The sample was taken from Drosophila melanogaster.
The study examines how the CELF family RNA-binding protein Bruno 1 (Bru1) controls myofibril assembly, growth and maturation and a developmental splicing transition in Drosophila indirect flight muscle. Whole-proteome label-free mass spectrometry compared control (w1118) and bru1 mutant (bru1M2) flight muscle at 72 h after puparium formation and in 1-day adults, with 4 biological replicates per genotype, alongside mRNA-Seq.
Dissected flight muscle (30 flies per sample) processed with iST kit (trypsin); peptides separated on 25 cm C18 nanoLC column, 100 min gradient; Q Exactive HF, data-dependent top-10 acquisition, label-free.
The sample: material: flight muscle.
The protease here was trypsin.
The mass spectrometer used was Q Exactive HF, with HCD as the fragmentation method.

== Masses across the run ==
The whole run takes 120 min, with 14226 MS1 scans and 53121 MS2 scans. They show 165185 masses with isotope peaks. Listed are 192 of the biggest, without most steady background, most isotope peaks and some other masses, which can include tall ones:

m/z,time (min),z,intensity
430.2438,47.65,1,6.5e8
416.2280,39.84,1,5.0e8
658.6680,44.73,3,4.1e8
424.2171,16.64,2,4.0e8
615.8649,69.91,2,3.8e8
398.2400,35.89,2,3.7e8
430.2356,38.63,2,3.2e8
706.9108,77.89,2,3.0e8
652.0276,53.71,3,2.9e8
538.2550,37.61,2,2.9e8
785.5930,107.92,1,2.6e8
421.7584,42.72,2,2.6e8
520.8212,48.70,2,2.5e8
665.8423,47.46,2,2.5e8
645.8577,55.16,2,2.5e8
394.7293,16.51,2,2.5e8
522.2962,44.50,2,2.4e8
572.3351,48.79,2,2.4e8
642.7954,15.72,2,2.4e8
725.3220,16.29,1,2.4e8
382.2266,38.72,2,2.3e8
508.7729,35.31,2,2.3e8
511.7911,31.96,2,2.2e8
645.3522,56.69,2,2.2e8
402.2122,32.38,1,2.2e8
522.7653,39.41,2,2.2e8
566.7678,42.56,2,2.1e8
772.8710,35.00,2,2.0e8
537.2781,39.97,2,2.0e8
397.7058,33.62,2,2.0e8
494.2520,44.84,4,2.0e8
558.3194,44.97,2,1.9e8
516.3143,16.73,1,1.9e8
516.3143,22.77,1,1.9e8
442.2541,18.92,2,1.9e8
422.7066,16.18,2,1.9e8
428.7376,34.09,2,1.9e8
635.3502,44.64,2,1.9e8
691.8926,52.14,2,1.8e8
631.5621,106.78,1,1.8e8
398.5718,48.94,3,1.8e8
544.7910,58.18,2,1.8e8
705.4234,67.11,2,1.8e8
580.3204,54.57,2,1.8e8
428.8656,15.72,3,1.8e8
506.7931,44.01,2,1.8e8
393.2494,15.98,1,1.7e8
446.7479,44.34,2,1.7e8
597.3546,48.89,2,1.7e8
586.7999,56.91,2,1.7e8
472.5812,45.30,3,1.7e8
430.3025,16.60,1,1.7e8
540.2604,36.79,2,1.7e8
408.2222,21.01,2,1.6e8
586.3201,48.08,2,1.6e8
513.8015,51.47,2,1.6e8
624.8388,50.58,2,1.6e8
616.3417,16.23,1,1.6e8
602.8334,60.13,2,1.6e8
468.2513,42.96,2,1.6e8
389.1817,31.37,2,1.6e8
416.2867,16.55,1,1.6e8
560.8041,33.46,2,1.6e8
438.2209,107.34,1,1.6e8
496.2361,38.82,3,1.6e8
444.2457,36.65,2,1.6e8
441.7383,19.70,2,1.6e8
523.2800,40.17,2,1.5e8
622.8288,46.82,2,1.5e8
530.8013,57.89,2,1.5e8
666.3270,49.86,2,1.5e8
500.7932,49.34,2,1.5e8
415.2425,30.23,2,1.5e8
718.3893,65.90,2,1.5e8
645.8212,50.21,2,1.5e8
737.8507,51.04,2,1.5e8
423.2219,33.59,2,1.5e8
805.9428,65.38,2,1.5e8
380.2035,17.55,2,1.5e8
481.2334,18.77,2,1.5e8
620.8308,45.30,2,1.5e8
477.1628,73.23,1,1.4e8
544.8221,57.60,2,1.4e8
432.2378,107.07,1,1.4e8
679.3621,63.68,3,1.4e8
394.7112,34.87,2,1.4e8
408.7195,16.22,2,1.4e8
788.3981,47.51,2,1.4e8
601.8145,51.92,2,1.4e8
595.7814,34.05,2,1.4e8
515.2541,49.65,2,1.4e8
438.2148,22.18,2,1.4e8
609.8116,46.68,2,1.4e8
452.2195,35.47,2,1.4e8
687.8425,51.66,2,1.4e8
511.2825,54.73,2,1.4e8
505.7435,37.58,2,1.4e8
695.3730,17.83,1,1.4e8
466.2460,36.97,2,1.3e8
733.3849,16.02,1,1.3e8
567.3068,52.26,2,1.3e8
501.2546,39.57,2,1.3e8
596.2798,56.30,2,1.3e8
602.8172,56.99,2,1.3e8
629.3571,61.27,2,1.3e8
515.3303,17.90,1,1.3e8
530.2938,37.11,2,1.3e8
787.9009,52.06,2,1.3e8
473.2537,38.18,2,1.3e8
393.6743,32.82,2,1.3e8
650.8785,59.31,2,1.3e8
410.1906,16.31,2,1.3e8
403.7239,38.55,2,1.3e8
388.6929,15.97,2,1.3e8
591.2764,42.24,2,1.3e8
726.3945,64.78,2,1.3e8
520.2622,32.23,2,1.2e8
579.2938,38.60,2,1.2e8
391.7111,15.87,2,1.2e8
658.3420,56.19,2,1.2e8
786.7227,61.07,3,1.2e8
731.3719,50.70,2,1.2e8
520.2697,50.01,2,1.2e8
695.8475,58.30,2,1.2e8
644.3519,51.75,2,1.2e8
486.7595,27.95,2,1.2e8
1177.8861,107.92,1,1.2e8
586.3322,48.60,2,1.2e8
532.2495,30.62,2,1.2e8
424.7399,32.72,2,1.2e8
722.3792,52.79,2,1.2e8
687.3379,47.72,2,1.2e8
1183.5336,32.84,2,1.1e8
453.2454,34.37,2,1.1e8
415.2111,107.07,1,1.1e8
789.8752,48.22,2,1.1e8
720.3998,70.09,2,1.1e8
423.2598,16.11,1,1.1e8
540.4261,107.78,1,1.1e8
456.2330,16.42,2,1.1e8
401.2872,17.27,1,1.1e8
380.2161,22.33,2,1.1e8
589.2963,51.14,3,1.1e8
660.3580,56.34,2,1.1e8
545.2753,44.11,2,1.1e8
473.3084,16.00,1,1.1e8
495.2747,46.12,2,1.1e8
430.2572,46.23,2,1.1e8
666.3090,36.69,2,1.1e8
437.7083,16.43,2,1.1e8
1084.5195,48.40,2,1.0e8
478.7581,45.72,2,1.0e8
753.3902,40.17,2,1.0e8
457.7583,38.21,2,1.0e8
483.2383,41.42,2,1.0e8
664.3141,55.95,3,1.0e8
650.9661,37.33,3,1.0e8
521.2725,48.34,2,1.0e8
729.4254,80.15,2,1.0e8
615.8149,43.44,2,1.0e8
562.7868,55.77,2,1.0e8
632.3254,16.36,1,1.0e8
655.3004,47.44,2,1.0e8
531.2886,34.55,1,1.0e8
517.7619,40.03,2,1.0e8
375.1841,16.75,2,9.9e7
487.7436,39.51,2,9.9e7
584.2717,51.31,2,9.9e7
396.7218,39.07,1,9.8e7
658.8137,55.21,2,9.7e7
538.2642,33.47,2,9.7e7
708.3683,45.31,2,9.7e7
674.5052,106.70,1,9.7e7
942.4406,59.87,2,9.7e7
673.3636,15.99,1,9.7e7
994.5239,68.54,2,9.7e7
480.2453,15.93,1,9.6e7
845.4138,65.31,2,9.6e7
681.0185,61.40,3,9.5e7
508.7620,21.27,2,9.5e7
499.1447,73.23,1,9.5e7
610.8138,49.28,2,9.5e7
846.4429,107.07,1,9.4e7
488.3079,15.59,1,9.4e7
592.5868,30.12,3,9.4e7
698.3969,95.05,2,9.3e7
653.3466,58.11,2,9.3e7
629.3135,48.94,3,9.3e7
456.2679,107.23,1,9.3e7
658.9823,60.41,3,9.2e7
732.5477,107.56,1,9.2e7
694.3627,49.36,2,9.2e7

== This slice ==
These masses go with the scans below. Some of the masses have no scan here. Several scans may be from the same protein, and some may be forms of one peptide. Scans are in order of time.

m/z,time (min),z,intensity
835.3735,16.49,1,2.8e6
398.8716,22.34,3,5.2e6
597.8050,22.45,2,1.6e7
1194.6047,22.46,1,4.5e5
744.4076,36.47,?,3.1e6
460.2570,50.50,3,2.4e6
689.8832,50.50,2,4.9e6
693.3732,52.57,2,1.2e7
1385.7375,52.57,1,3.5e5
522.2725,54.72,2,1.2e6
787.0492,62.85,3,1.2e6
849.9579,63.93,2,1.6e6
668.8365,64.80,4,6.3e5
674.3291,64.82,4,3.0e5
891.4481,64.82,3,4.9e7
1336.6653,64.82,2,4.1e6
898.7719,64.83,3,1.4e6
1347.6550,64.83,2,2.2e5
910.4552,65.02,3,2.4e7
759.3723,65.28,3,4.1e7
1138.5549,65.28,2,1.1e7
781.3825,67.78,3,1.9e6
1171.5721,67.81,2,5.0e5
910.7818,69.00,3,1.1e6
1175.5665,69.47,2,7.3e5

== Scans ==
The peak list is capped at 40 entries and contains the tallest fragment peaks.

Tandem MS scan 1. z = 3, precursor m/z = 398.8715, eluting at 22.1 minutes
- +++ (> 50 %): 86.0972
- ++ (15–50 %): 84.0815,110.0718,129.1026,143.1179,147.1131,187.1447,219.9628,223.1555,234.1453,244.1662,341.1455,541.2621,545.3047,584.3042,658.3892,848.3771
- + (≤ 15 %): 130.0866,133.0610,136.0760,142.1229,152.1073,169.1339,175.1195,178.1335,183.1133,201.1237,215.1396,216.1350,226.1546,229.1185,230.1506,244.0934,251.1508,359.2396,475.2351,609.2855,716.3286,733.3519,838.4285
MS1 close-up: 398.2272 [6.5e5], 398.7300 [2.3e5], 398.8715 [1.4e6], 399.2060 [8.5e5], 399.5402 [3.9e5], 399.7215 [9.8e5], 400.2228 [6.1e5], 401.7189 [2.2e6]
Labelled peaks: 147.1131 y1; 234.1453 y2; 609.2855 y5; 838.4285 y7; 541.2621 y9^2+; 229.1185 b2; 129.1026 y1-H2O; 130.0866 y1-NH3; 216.1350 y2-H2O; 475.2351 y8-NH3^2+; 201.1237 a2; 84.0815 Imm-K-NH3; 86.0972 Imm-L/I; 136.0760 Imm-Y
Call: IDQSK(+14.02)PYDSK
Match probability: 0.85
Lower-ranked matches: other - 0.15
Source protein: Myosin heavy chain, muscle (Mhc, P05661)

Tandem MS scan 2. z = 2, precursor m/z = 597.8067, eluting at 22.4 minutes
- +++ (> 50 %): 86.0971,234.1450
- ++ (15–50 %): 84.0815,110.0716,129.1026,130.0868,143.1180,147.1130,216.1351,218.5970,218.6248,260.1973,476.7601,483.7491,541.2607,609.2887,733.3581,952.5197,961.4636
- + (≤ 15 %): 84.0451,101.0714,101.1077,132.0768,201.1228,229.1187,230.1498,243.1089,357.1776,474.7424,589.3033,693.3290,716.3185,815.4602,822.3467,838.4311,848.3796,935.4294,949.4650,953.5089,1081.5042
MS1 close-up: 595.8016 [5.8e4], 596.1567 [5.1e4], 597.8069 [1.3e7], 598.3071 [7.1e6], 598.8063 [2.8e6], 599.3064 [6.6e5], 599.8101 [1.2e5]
The same neutral mass as scan 1, at another charge and at about the same time. The peaks in common include scan 1's b2, y1, y2, y5, y7 and y9^2+.
Labelled peaks: 147.1130 y1; 234.1450 y2; 609.2887 y5; 838.4311 y7; 483.7491 y8^2+; 541.2607 y9^2+; 229.1187 b2; 357.1776 b3; 961.4636 b8; 129.1026 y1-H2O; 130.0868 y1-NH3; 216.1351 y2-H2O; 949.4650 y8-NH3; 474.7424 y8-H2O^2+; 201.1228 a2; 230.1498 internal-SK(+14.02); 84.0451 Imm-Q-NH3; 84.0815 Imm-K-NH3; 86.0971 Imm-L/I; 101.0714 Imm-Q; 101.1077 Imm-K
Call: IDQSK(+14.02)PYDSK
Match probability: 0.85
Lower-ranked matches: other - 0.15
Source protein: Myosin heavy chain, muscle (Mhc, P05661)

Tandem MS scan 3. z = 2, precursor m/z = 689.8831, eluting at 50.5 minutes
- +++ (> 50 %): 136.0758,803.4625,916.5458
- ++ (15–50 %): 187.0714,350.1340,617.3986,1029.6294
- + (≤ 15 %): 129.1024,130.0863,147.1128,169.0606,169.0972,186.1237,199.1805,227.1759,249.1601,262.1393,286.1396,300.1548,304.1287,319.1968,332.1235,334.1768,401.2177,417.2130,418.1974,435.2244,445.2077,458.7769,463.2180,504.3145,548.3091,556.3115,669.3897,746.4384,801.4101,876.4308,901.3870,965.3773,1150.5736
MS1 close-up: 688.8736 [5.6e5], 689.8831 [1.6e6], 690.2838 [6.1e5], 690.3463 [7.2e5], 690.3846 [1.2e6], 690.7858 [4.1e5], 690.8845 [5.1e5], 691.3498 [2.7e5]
Labelled peaks: 147.1128 y1; 319.1968 y3; 504.3145 y4; 617.3986 y5; 746.4384 y6; 803.4625 y7; 916.5458 y8; 458.7769 y8^2+; 1029.6294 y9; 187.0714 b2; 350.1340 b3; 463.2180 b4; 129.1024 y1-H2O; 130.0863 y1-NH3; 169.0606 b2-H2O; 332.1235 b3-H2O; 445.2077 b4-H2O; 435.2244 a4; 199.1805 internal-LL-CO; 227.1759 internal-LL; 300.1548 internal-LGE; 334.1768 internal-GYL; 136.0758 Imm-Y
Call: EGYLLGEIK(+57.02)ATK
Match probability: 0.90
Source protein: Myosin heavy chain, muscle (Mhc, P05661)

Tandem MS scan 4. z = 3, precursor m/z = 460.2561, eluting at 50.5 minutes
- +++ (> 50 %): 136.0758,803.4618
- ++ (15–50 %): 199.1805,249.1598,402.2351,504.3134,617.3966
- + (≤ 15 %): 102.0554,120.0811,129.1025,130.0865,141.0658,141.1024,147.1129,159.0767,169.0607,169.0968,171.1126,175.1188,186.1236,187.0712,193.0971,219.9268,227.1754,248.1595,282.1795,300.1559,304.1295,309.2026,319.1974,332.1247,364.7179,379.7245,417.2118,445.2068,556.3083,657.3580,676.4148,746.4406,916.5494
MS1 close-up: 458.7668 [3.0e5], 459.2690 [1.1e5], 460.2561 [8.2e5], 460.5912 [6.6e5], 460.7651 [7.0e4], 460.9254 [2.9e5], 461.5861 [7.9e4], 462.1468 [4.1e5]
The same neutral mass as scan 3, in a different charge state and at about the same time. The peaks in common include that scan's b2, y1, y3, y4, y5, y6, y7 and y8.
Labelled peaks: 147.1129 y1; 248.1595 y2; 319.1974 y3; 504.3134 y4; 617.3966 y5; 309.2026 y5^2+; 746.4406 y6; 803.4618 y7; 402.2351 y7^2+; 916.5494 y8; 187.0712 b2; 129.1025 y1-H2O; 130.0865 y1-NH3; 364.7179 y6-H2O^2+; 169.0607 b2-H2O; 332.1247 b3-H2O; 445.2068 b4-H2O; 102.0554 a1; 159.0767 a2; 171.1126 internal-LG; 199.1805 internal-LL-CO; 227.1754 internal-LL; 300.1559 internal-LGE; 136.0758 Imm-Y
Call: EGYLLGEIK(+57.02)ATK
Match probability: 0.90
Source protein: Myosin heavy chain, muscle (Mhc, P05661)

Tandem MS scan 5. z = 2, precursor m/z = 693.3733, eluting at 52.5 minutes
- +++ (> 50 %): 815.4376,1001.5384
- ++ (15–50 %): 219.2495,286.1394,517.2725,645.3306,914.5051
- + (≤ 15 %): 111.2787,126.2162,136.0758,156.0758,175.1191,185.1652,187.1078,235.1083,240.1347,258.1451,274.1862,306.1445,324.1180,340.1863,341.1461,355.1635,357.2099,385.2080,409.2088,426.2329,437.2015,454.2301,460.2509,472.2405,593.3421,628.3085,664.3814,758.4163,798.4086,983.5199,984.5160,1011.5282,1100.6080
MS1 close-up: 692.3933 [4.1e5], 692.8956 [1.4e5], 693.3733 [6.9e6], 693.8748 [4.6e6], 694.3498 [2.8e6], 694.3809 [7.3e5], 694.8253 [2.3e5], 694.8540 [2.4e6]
Labelled peaks: 175.1191 y1; 274.1862 y2; 460.2509 y4; 517.2725 y5; 645.3306 y6; 758.4163 y7; 815.4376 y8; 914.5051 y9; 1001.5384 y10; 1100.6080 y11; 286.1394 b3; 385.2080 b4; 472.2405 b5; 983.5199 b11; 628.3085 y6-NH3; 798.4086 y8-NH3; 984.5160 y10-NH3; 454.2301 b5-H2O; 258.1451 a3; 187.1078 internal-VS
Call: GDIVSVGLQGGEVR
Match probability: 0.99
Source protein: Myosin heavy chain, muscle (Mhc, P05661)

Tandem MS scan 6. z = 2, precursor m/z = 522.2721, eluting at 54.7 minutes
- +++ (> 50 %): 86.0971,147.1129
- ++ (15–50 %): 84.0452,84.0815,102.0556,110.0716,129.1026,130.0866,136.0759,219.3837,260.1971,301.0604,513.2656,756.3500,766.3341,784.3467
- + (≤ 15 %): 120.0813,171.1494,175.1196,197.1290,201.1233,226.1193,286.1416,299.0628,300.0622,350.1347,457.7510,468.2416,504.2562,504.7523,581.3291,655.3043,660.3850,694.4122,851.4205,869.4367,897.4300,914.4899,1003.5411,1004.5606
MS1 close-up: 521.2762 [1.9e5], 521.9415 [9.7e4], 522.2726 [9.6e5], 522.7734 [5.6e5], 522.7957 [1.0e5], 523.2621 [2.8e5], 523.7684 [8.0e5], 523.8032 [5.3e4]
Against scan 4, this peptide measures about 335.22 Da lighter. The peaks in common include that scan's y1. Moved by the same mass: scan 4's y7 to 468.2416 (y4 here), y8 to 581.3291 (y5 here).
Labelled peaks: 147.1129 y1; 260.1971 y2; 468.2416 y4; 581.3291 y5; 694.4122 y6; 914.4899 y8; 457.7510 y8^2+; 350.1347 b3; 784.3467 b7; 897.4300 b8; 129.1026 y1-H2O; 130.0866 y1-NH3; 766.3341 b7-H2O; 102.0556 a1; 756.3500 a7; 869.4367 a8; 513.2656 prec-H2O^2+; 84.0452 Imm-E-H2O; 84.0815 Imm-K-NH3; 86.0971 Imm-L/I; 136.0759 Imm-Y
Call: EGYLLGEIK and a sodium ion in place of a proton (+21.982 Da), position not fixed by the fragments
Match probability: 0.90
Source protein: Myosin heavy chain, muscle (Mhc, P05661)

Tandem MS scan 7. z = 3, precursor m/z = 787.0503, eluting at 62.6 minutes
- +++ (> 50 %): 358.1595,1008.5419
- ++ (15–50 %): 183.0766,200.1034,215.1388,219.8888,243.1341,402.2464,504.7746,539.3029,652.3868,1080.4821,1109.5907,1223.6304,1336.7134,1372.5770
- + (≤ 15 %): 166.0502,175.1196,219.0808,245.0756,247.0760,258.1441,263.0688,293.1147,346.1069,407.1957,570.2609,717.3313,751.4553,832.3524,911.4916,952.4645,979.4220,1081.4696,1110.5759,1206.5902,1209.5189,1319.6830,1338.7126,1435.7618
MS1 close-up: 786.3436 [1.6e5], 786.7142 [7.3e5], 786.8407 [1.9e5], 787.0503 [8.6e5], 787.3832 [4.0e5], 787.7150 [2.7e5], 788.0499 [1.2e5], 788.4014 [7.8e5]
Labelled peaks: 175.1196 y1; 402.2464 y3; 539.3029 y4; 652.3868 y5; 751.4553 y6; 911.4916 y7; 1008.5419 y8; 504.7746 y8^2+; 1109.5907 y9; 1223.6304 y10; 1336.7134 y11; 1435.7618 y12; 243.1341 b2; 358.1595 b3; 1206.5902 y10-NH3; 1319.6830 y11-NH3; 215.1388 a2; 219.0808 internal-DM-CO; 245.0756 internal-ED; 247.0760 internal-DM; 263.0688 internal-DM(+15.99)
Call: IEDMADM(+15.99)TVLNTPC(+57.02)VLHNLR selected as M+1
Match probability: 0.65
Lower-ranked matches: IEDM(+15.99)ADMTVLNTPC(+57.02)VLHNLR selected as M+1 - 0.35
The doubt is over which residue is modified.
Source protein: Myosin heavy chain, muscle (Mhc, P05661)

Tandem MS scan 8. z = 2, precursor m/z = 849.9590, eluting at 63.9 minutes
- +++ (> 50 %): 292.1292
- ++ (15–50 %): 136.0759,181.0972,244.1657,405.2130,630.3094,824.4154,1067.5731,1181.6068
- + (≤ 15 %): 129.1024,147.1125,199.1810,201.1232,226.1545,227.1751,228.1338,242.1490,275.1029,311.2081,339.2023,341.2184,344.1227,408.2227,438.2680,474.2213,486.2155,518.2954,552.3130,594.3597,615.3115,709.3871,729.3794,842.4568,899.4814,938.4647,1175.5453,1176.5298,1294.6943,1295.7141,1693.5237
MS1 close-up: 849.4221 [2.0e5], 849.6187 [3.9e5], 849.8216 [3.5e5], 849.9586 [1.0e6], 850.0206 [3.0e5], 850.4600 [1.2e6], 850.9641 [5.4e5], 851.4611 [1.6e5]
Labelled peaks: 147.1125 y1; 244.1657 y2; 474.2213 y4; 630.3094 y6; 842.4568 y8; 899.4814 y9; 1067.5731 y11; 1181.6068 y12; 1294.6943 y13; 292.1292 b2; 405.2130 b3; 518.2954 b4; 129.1024 y1-H2O; 226.1545 y2-H2O; 275.1029 b2-NH3; 615.3115 b5-NH3; 199.1810 internal-IL-CO; 227.1751 internal-IL; 228.1338 internal-LN; 242.1490 internal-QI; 339.2023 internal-PAGI; 341.2184 internal-ILN; 438.2680 internal-ILNP; 136.0759 Imm-Y
Call: YQILNPAGIVGVDDPK
Match probability: 0.99
Source protein: a variant or close relative of Myosin heavy chain, muscle (Mhc, P05661)

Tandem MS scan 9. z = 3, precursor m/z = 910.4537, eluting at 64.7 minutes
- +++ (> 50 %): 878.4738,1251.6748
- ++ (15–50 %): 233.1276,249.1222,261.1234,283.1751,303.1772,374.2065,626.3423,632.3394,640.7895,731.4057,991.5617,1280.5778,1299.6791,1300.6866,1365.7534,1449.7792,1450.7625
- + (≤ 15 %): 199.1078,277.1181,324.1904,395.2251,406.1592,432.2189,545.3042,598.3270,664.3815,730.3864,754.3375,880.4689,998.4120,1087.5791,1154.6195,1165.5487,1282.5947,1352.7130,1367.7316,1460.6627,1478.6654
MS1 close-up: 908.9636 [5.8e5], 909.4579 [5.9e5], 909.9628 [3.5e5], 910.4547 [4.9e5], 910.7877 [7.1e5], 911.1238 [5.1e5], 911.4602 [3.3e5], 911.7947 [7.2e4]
Labelled peaks: 303.1772 y2; 432.2189 y3; 545.3042 y4; 632.3394 y5; 731.4057 y6; 878.4738 y7; 991.5617 y8; 1154.6195 y9; 1251.6748 y10; 626.3423 y10^2+; 1352.7130 y11; 1449.7792 y12; 283.1751 b2; 664.3815 b6; 1165.5487 b10; 1280.5778 b11; 640.7895 b11^2+; 1478.6654 b13; 1460.6627 b13-H2O; 199.1078 internal-PT; 233.1276 internal-PY-CO; 261.1234 internal-PY; 374.2065 internal-PYL
Call: PK(+57.02)PVANQEDEDPTPYLFVSLEQR
Match probability: 0.65
Lower-ranked matches: (+57.02)-PKPVANQEDEDPTPYLFVSLEQR - 0.10; other - 0.25
The doubt is over which residue is modified.
Source protein: Myosin heavy chain, muscle (Mhc, P05661), if the peptide is right

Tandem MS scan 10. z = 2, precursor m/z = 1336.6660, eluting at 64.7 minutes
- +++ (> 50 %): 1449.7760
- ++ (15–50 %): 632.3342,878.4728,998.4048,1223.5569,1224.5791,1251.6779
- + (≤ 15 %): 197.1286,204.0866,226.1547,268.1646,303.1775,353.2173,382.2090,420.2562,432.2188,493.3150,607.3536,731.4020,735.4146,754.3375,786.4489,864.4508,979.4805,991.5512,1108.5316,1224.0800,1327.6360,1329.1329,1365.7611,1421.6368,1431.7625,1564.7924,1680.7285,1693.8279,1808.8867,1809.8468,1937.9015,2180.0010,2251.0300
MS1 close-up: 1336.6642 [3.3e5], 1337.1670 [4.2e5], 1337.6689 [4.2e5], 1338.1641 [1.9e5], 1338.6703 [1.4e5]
Labelled peaks: 303.1775 y2; 432.2188 y3; 632.3342 y5; 731.4020 y6; 878.4728 y7; 991.5512 y8; 1251.6779 y10; 1449.7760 y12; 1564.7924 y13; 1693.8279 y14; 1808.8867 y15; 1937.9015 y16; 2180.0010 y18; 2251.0300 y19; 1224.0800 y21^2+; 226.1547 b2; 493.3150 b5; 607.3536 b6; 735.4146 b7; 864.4508 b8; 979.4805 b9; 1108.5316 b10; 1223.5569 b11; 1421.6368 b13; 1431.7625 y12-H2O; 1327.6360 prec-H2O^2+; 197.1286 internal-PV; 268.1646 internal-PVA; 382.2090 internal-PVAN; 1224.5791 y21^2+ isotope
Call: PKPVANQEDEDPTPYLFVSLEQR
Match probability: 0.99
Source protein: Myosin heavy chain, muscle (Mhc, P05661)

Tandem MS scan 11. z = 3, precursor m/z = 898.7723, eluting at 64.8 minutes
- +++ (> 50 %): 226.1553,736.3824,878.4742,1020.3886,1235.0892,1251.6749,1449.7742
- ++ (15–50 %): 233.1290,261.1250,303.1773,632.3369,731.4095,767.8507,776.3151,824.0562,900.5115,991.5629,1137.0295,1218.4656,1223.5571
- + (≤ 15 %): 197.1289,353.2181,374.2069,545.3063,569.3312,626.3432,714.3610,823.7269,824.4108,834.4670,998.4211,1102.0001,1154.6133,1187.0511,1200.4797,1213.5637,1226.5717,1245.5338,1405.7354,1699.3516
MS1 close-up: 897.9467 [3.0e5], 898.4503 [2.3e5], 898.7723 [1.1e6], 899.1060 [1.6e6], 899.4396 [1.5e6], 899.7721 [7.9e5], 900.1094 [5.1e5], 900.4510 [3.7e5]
Relative to scan 10, the neutral mass is about 21.98 Da heavier. The peaks in common include scan 10's b2, y2, y5, y6, y7, y8, y10 and y12. Shifted by that mass, divided by the ion's charge: that scan's b11 to 1245.5338, y21^2+ to 1235.0892.
Labelled peaks: 303.1773 y2; 545.3063 y4; 632.3369 y5; 731.4095 y6; 878.4742 y7; 991.5629 y8; 1154.6133 y9; 1251.6749 y10; 626.3432 y10^2+; 1449.7742 y12; 1137.0295 y19^2+; 1235.0892 y21^2+; 823.7269 y21^3+; 226.1553 b2; 1245.5338 b11; 1226.5717 y21-NH3^2+; 197.1289 internal-PV; 233.1290 internal-PY-CO; 261.1250 internal-PY; 374.2069 internal-PYL; 824.0562 y21^3+ isotope
Call: PKPVANQEDEDPTPYLFVSLEQR, carrying a sodium ion in place of a proton (+21.982 Da) at an undetermined site
Match probability: 0.90
Source protein: Myosin heavy chain, muscle (Mhc, P05661)

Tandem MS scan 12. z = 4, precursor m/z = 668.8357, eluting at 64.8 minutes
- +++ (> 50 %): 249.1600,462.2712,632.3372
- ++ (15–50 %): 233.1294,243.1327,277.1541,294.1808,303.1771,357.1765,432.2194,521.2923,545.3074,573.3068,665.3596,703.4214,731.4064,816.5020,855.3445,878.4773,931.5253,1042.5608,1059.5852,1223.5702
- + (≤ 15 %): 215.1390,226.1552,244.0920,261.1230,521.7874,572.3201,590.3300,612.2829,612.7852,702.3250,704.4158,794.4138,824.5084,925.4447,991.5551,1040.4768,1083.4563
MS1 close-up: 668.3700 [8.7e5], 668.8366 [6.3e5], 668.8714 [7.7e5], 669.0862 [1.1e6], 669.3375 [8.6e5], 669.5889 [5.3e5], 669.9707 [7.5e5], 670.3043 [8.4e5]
Same neutral mass as scan 10, at another charge and at about the same time. Shared peaks include that scan's b2, b11, y2, y3, y5, y6, y7 and y8.
Labelled peaks: 303.1771 y2; 432.2194 y3; 545.3074 y4; 632.3372 y5; 731.4064 y6; 878.4773 y7; 991.5551 y8; 226.1552 b2; 1223.5702 b11; 612.2829 b11^2+; 590.3300 b6-NH3; 702.3250 b13-H2O^2+; 612.7852 b11^2+ isotope
Call: PKPVANQEDEDPTPYLFVSLEQR
Match probability: 0.90
Source protein: Myosin heavy chain, muscle (Mhc, P05661)

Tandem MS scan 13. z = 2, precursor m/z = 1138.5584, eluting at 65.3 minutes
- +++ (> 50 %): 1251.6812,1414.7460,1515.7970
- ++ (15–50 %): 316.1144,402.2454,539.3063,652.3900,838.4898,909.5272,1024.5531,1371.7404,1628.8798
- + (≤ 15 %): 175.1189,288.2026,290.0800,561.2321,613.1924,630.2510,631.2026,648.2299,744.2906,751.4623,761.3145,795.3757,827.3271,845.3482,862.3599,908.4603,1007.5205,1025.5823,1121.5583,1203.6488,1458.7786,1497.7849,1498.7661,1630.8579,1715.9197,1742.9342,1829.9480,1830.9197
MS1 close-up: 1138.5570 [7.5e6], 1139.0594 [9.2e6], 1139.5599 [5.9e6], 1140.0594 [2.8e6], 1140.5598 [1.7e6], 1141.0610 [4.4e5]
Labelled peaks: 175.1189 y1; 288.2026 y2; 402.2454 y3; 539.3063 y4; 652.3900 y5; 751.4623 y6; 838.4898 y7; 909.5272 y8; 1024.5531 y9; 1251.6812 y11; 1414.7460 y12; 1515.7970 y13; 1628.8798 y14; 1742.9342 y15; 1829.9480 y16; 316.1144 b3; 648.2299 b6; 761.3145 b7; 862.3599 b8; 1007.5205 y9-NH3; 1497.7849 y13-H2O; 1498.7661 y13-NH3; 631.2026 b6-NH3; 744.2906 b7-NH3
Call: AEDMSNLTYLNDASVLHNLR
Match probability: 0.99
Source protein: a variant or close relative of Myosin heavy chain, muscle (Mhc, P05661)
Probably co-isolated: GTC(+57.02)ELSIGSPAPVVISNFGSQR/2 at m/z 1138.57, with 561.2321 b5; 795.3757 y7; 908.4603 y8; 1203.6488 y11; 1371.7404 y13; 1458.7786 y14; 1715.9197 y17

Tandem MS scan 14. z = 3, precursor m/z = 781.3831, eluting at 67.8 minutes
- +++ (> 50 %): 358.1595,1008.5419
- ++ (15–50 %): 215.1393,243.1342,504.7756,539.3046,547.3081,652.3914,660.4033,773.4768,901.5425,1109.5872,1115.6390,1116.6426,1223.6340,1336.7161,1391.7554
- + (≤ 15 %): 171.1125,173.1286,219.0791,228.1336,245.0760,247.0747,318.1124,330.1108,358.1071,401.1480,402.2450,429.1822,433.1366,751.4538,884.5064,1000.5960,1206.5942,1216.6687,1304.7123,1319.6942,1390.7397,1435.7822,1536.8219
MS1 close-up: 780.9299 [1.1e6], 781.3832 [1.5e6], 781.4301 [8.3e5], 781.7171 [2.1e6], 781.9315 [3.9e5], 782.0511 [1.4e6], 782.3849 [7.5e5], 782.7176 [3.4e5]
Labelled peaks: 402.2450 y3; 539.3046 y4; 652.3914 y5; 751.4538 y6; 1008.5419 y8; 504.7756 y8^2+; 1109.5872 y9; 1223.6340 y10; 1336.7161 y11; 1435.7822 y12; 1536.8219 y13; 243.1342 b2; 358.1595 b3; 1206.5942 y10-NH3; 1319.6942 y11-NH3; 215.1393 a2; 219.0791 internal-DM-CO; 228.1336 internal-LN; 245.0760 internal-ED; 247.0747 internal-DM; 318.1124 internal-DMA; 433.1366 internal-DMAD
Call: IEDMADMTVLNTPC(+57.02)VLHNLR
Match probability: 0.99
Source protein: Myosin heavy chain, muscle (Mhc, P05661)

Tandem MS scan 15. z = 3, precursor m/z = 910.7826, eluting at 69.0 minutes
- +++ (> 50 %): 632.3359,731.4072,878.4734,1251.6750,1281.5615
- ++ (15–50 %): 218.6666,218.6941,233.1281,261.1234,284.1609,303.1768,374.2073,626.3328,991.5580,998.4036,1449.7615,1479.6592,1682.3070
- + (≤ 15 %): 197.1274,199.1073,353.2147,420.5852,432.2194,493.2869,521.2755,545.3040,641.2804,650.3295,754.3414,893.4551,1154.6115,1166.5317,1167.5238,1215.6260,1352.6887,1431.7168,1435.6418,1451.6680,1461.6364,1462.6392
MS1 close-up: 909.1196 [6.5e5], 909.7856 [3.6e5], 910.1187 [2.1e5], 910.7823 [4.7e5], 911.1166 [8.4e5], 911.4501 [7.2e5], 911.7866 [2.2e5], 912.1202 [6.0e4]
Compared with scan 10, this peptide measures about 58.01 Da heavier. Shared peaks include scan 10's y2, y3, y5, y6, y7, y8, y10 and y12. Shifted by that mass: scan 10's b2 to 284.1609, b10 to 1166.5317, b11 to 1281.5615, b13 to 1479.6592.
Labelled peaks: 303.1768 y2; 432.2194 y3; 545.3040 y4; 632.3359 y5; 731.4072 y6; 878.4734 y7; 991.5580 y8; 1154.6115 y9; 1251.6750 y10; 626.3328 y10^2+; 1449.7615 y12; 284.1609 b2; 1166.5317 b10; 1281.5615 b11; 641.2804 b11^2+; 1479.6592 b13; 1461.6364 b13-H2O; 1462.6392 b13-NH3; 353.2147 a3; 1451.6680 a13; 197.1274 internal-PV; 199.1073 internal-PT; 233.1281 internal-PY-CO; 261.1234 internal-PY; 374.2073 internal-PYL; 521.2755 internal-PYLF
Call: PK(+58.01)PVANQEDEDPTPYLFVSLEQR
Match probability: 0.70
Lower-ranked matches: other - 0.30
Source protein: Myosin heavy chain, muscle (Mhc, P05661), if the peptide is right

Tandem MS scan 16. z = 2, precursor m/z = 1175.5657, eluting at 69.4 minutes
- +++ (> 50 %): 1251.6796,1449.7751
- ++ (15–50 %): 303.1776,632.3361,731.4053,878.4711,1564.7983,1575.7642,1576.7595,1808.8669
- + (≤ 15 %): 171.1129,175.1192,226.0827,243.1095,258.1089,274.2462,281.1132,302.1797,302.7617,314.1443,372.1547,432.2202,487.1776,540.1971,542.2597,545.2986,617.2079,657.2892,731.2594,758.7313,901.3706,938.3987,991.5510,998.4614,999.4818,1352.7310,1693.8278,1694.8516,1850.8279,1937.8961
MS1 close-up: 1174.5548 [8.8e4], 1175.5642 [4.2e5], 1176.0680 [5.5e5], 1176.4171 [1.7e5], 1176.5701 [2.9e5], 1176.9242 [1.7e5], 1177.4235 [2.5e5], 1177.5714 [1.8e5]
Compared with scan 12, the neutral mass is about 322.20 Da lighter. The peaks in common include scan 12's y2, y3, y4, y5, y6, y7 and y8.
Labelled peaks: 175.1192 y1; 303.1776 y2; 432.2202 y3; 545.2986 y4; 632.3361 y5; 731.4053 y6; 878.4711 y7; 991.5510 y8; 1251.6796 y10; 1352.7310 y11; 1449.7751 y12; 1564.7983 y13; 1693.8278 y14; 1808.8669 y15; 1937.8961 y16; 171.1129 b2; 542.2597 b5; 657.2892 b6; 243.1095 internal-NQ; 258.1089 internal-QE; 314.1443 internal-ANQ; 372.1547 internal-NQE; 487.1776 internal-NQED
Call: VANQEDEDPTPYLFVSLEQR
Match probability: 0.99
Source protein: Myosin heavy chain, muscle (Mhc, P05661)

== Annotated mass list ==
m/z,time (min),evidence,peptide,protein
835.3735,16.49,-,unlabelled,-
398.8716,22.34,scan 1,IDQSK(+14.02)PYDSK,Mhc
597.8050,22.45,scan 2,IDQSK(+14.02)PYDSK,Mhc
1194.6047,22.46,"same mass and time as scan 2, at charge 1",IDQSK(+14.02)PYDSK,Mhc
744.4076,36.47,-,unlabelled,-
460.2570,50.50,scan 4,EGYLLGEIK(+57.02)ATK,Mhc
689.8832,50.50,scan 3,EGYLLGEIK(+57.02)ATK,Mhc
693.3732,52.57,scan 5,GDIVSVGLQGGEVR,Mhc
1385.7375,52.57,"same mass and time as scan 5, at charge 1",GDIVSVGLQGGEVR,Mhc
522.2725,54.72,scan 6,EGYLLGEIK with a sodium ion in place of a proton (+21.982 Da); the site is not settled,Mhc
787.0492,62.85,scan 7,IEDMADM(+15.99)TVLNTPC(+57.02)VLHNLR selected as M+1 (site uncertain),Mhc
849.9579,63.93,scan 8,YQILNPAGIVGVDDPK,a variant or close relative of Mhc
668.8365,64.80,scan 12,PKPVANQEDEDPTPYLFVSLEQR,Mhc
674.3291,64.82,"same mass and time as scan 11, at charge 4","PKPVANQEDEDPTPYLFVSLEQR and a sodium ion in place of a proton (+21.982 Da), position not fixed by the fragments",Mhc
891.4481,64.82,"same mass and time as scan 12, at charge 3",PKPVANQEDEDPTPYLFVSLEQR,Mhc
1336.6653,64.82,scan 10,PKPVANQEDEDPTPYLFVSLEQR,Mhc
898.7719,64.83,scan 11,"PKPVANQEDEDPTPYLFVSLEQR and a sodium ion in place of a proton (+21.982 Da), position not fixed by the fragments",Mhc
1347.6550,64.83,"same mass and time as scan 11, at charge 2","PKPVANQEDEDPTPYLFVSLEQR plus a sodium ion in place of a proton (+21.982 Da), site not determined",Mhc
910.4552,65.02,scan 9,PK(+57.02)PVANQEDEDPTPYLFVSLEQR (uncertain),"Mhc, if the peptide is right"
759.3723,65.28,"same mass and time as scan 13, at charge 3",AEDMSNLTYLNDASVLHNLR,a variant or close relative of Mhc
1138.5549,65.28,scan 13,AEDMSNLTYLNDASVLHNLR,a variant or close relative of Mhc
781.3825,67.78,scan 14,IEDMADMTVLNTPC(+57.02)VLHNLR,Mhc
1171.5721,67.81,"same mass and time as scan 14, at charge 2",IEDMADMTVLNTPC(+57.02)VLHNLR,Mhc
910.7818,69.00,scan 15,PK(+58.01)PVANQEDEDPTPYLFVSLEQR (uncertain),"Mhc, if the peptide is right"
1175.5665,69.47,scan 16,VANQEDEDPTPYLFVSLEQR,Mhc

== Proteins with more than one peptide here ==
- Scans 1, 2, 3, 4, 5, 6, 7, 8, 10, 11, 12, 13, 14 and 16: 9 peptides of Myosin heavy chain, muscle (Mhc, P05661) or of its close relatives. Scans 9 and 15 may belong here too.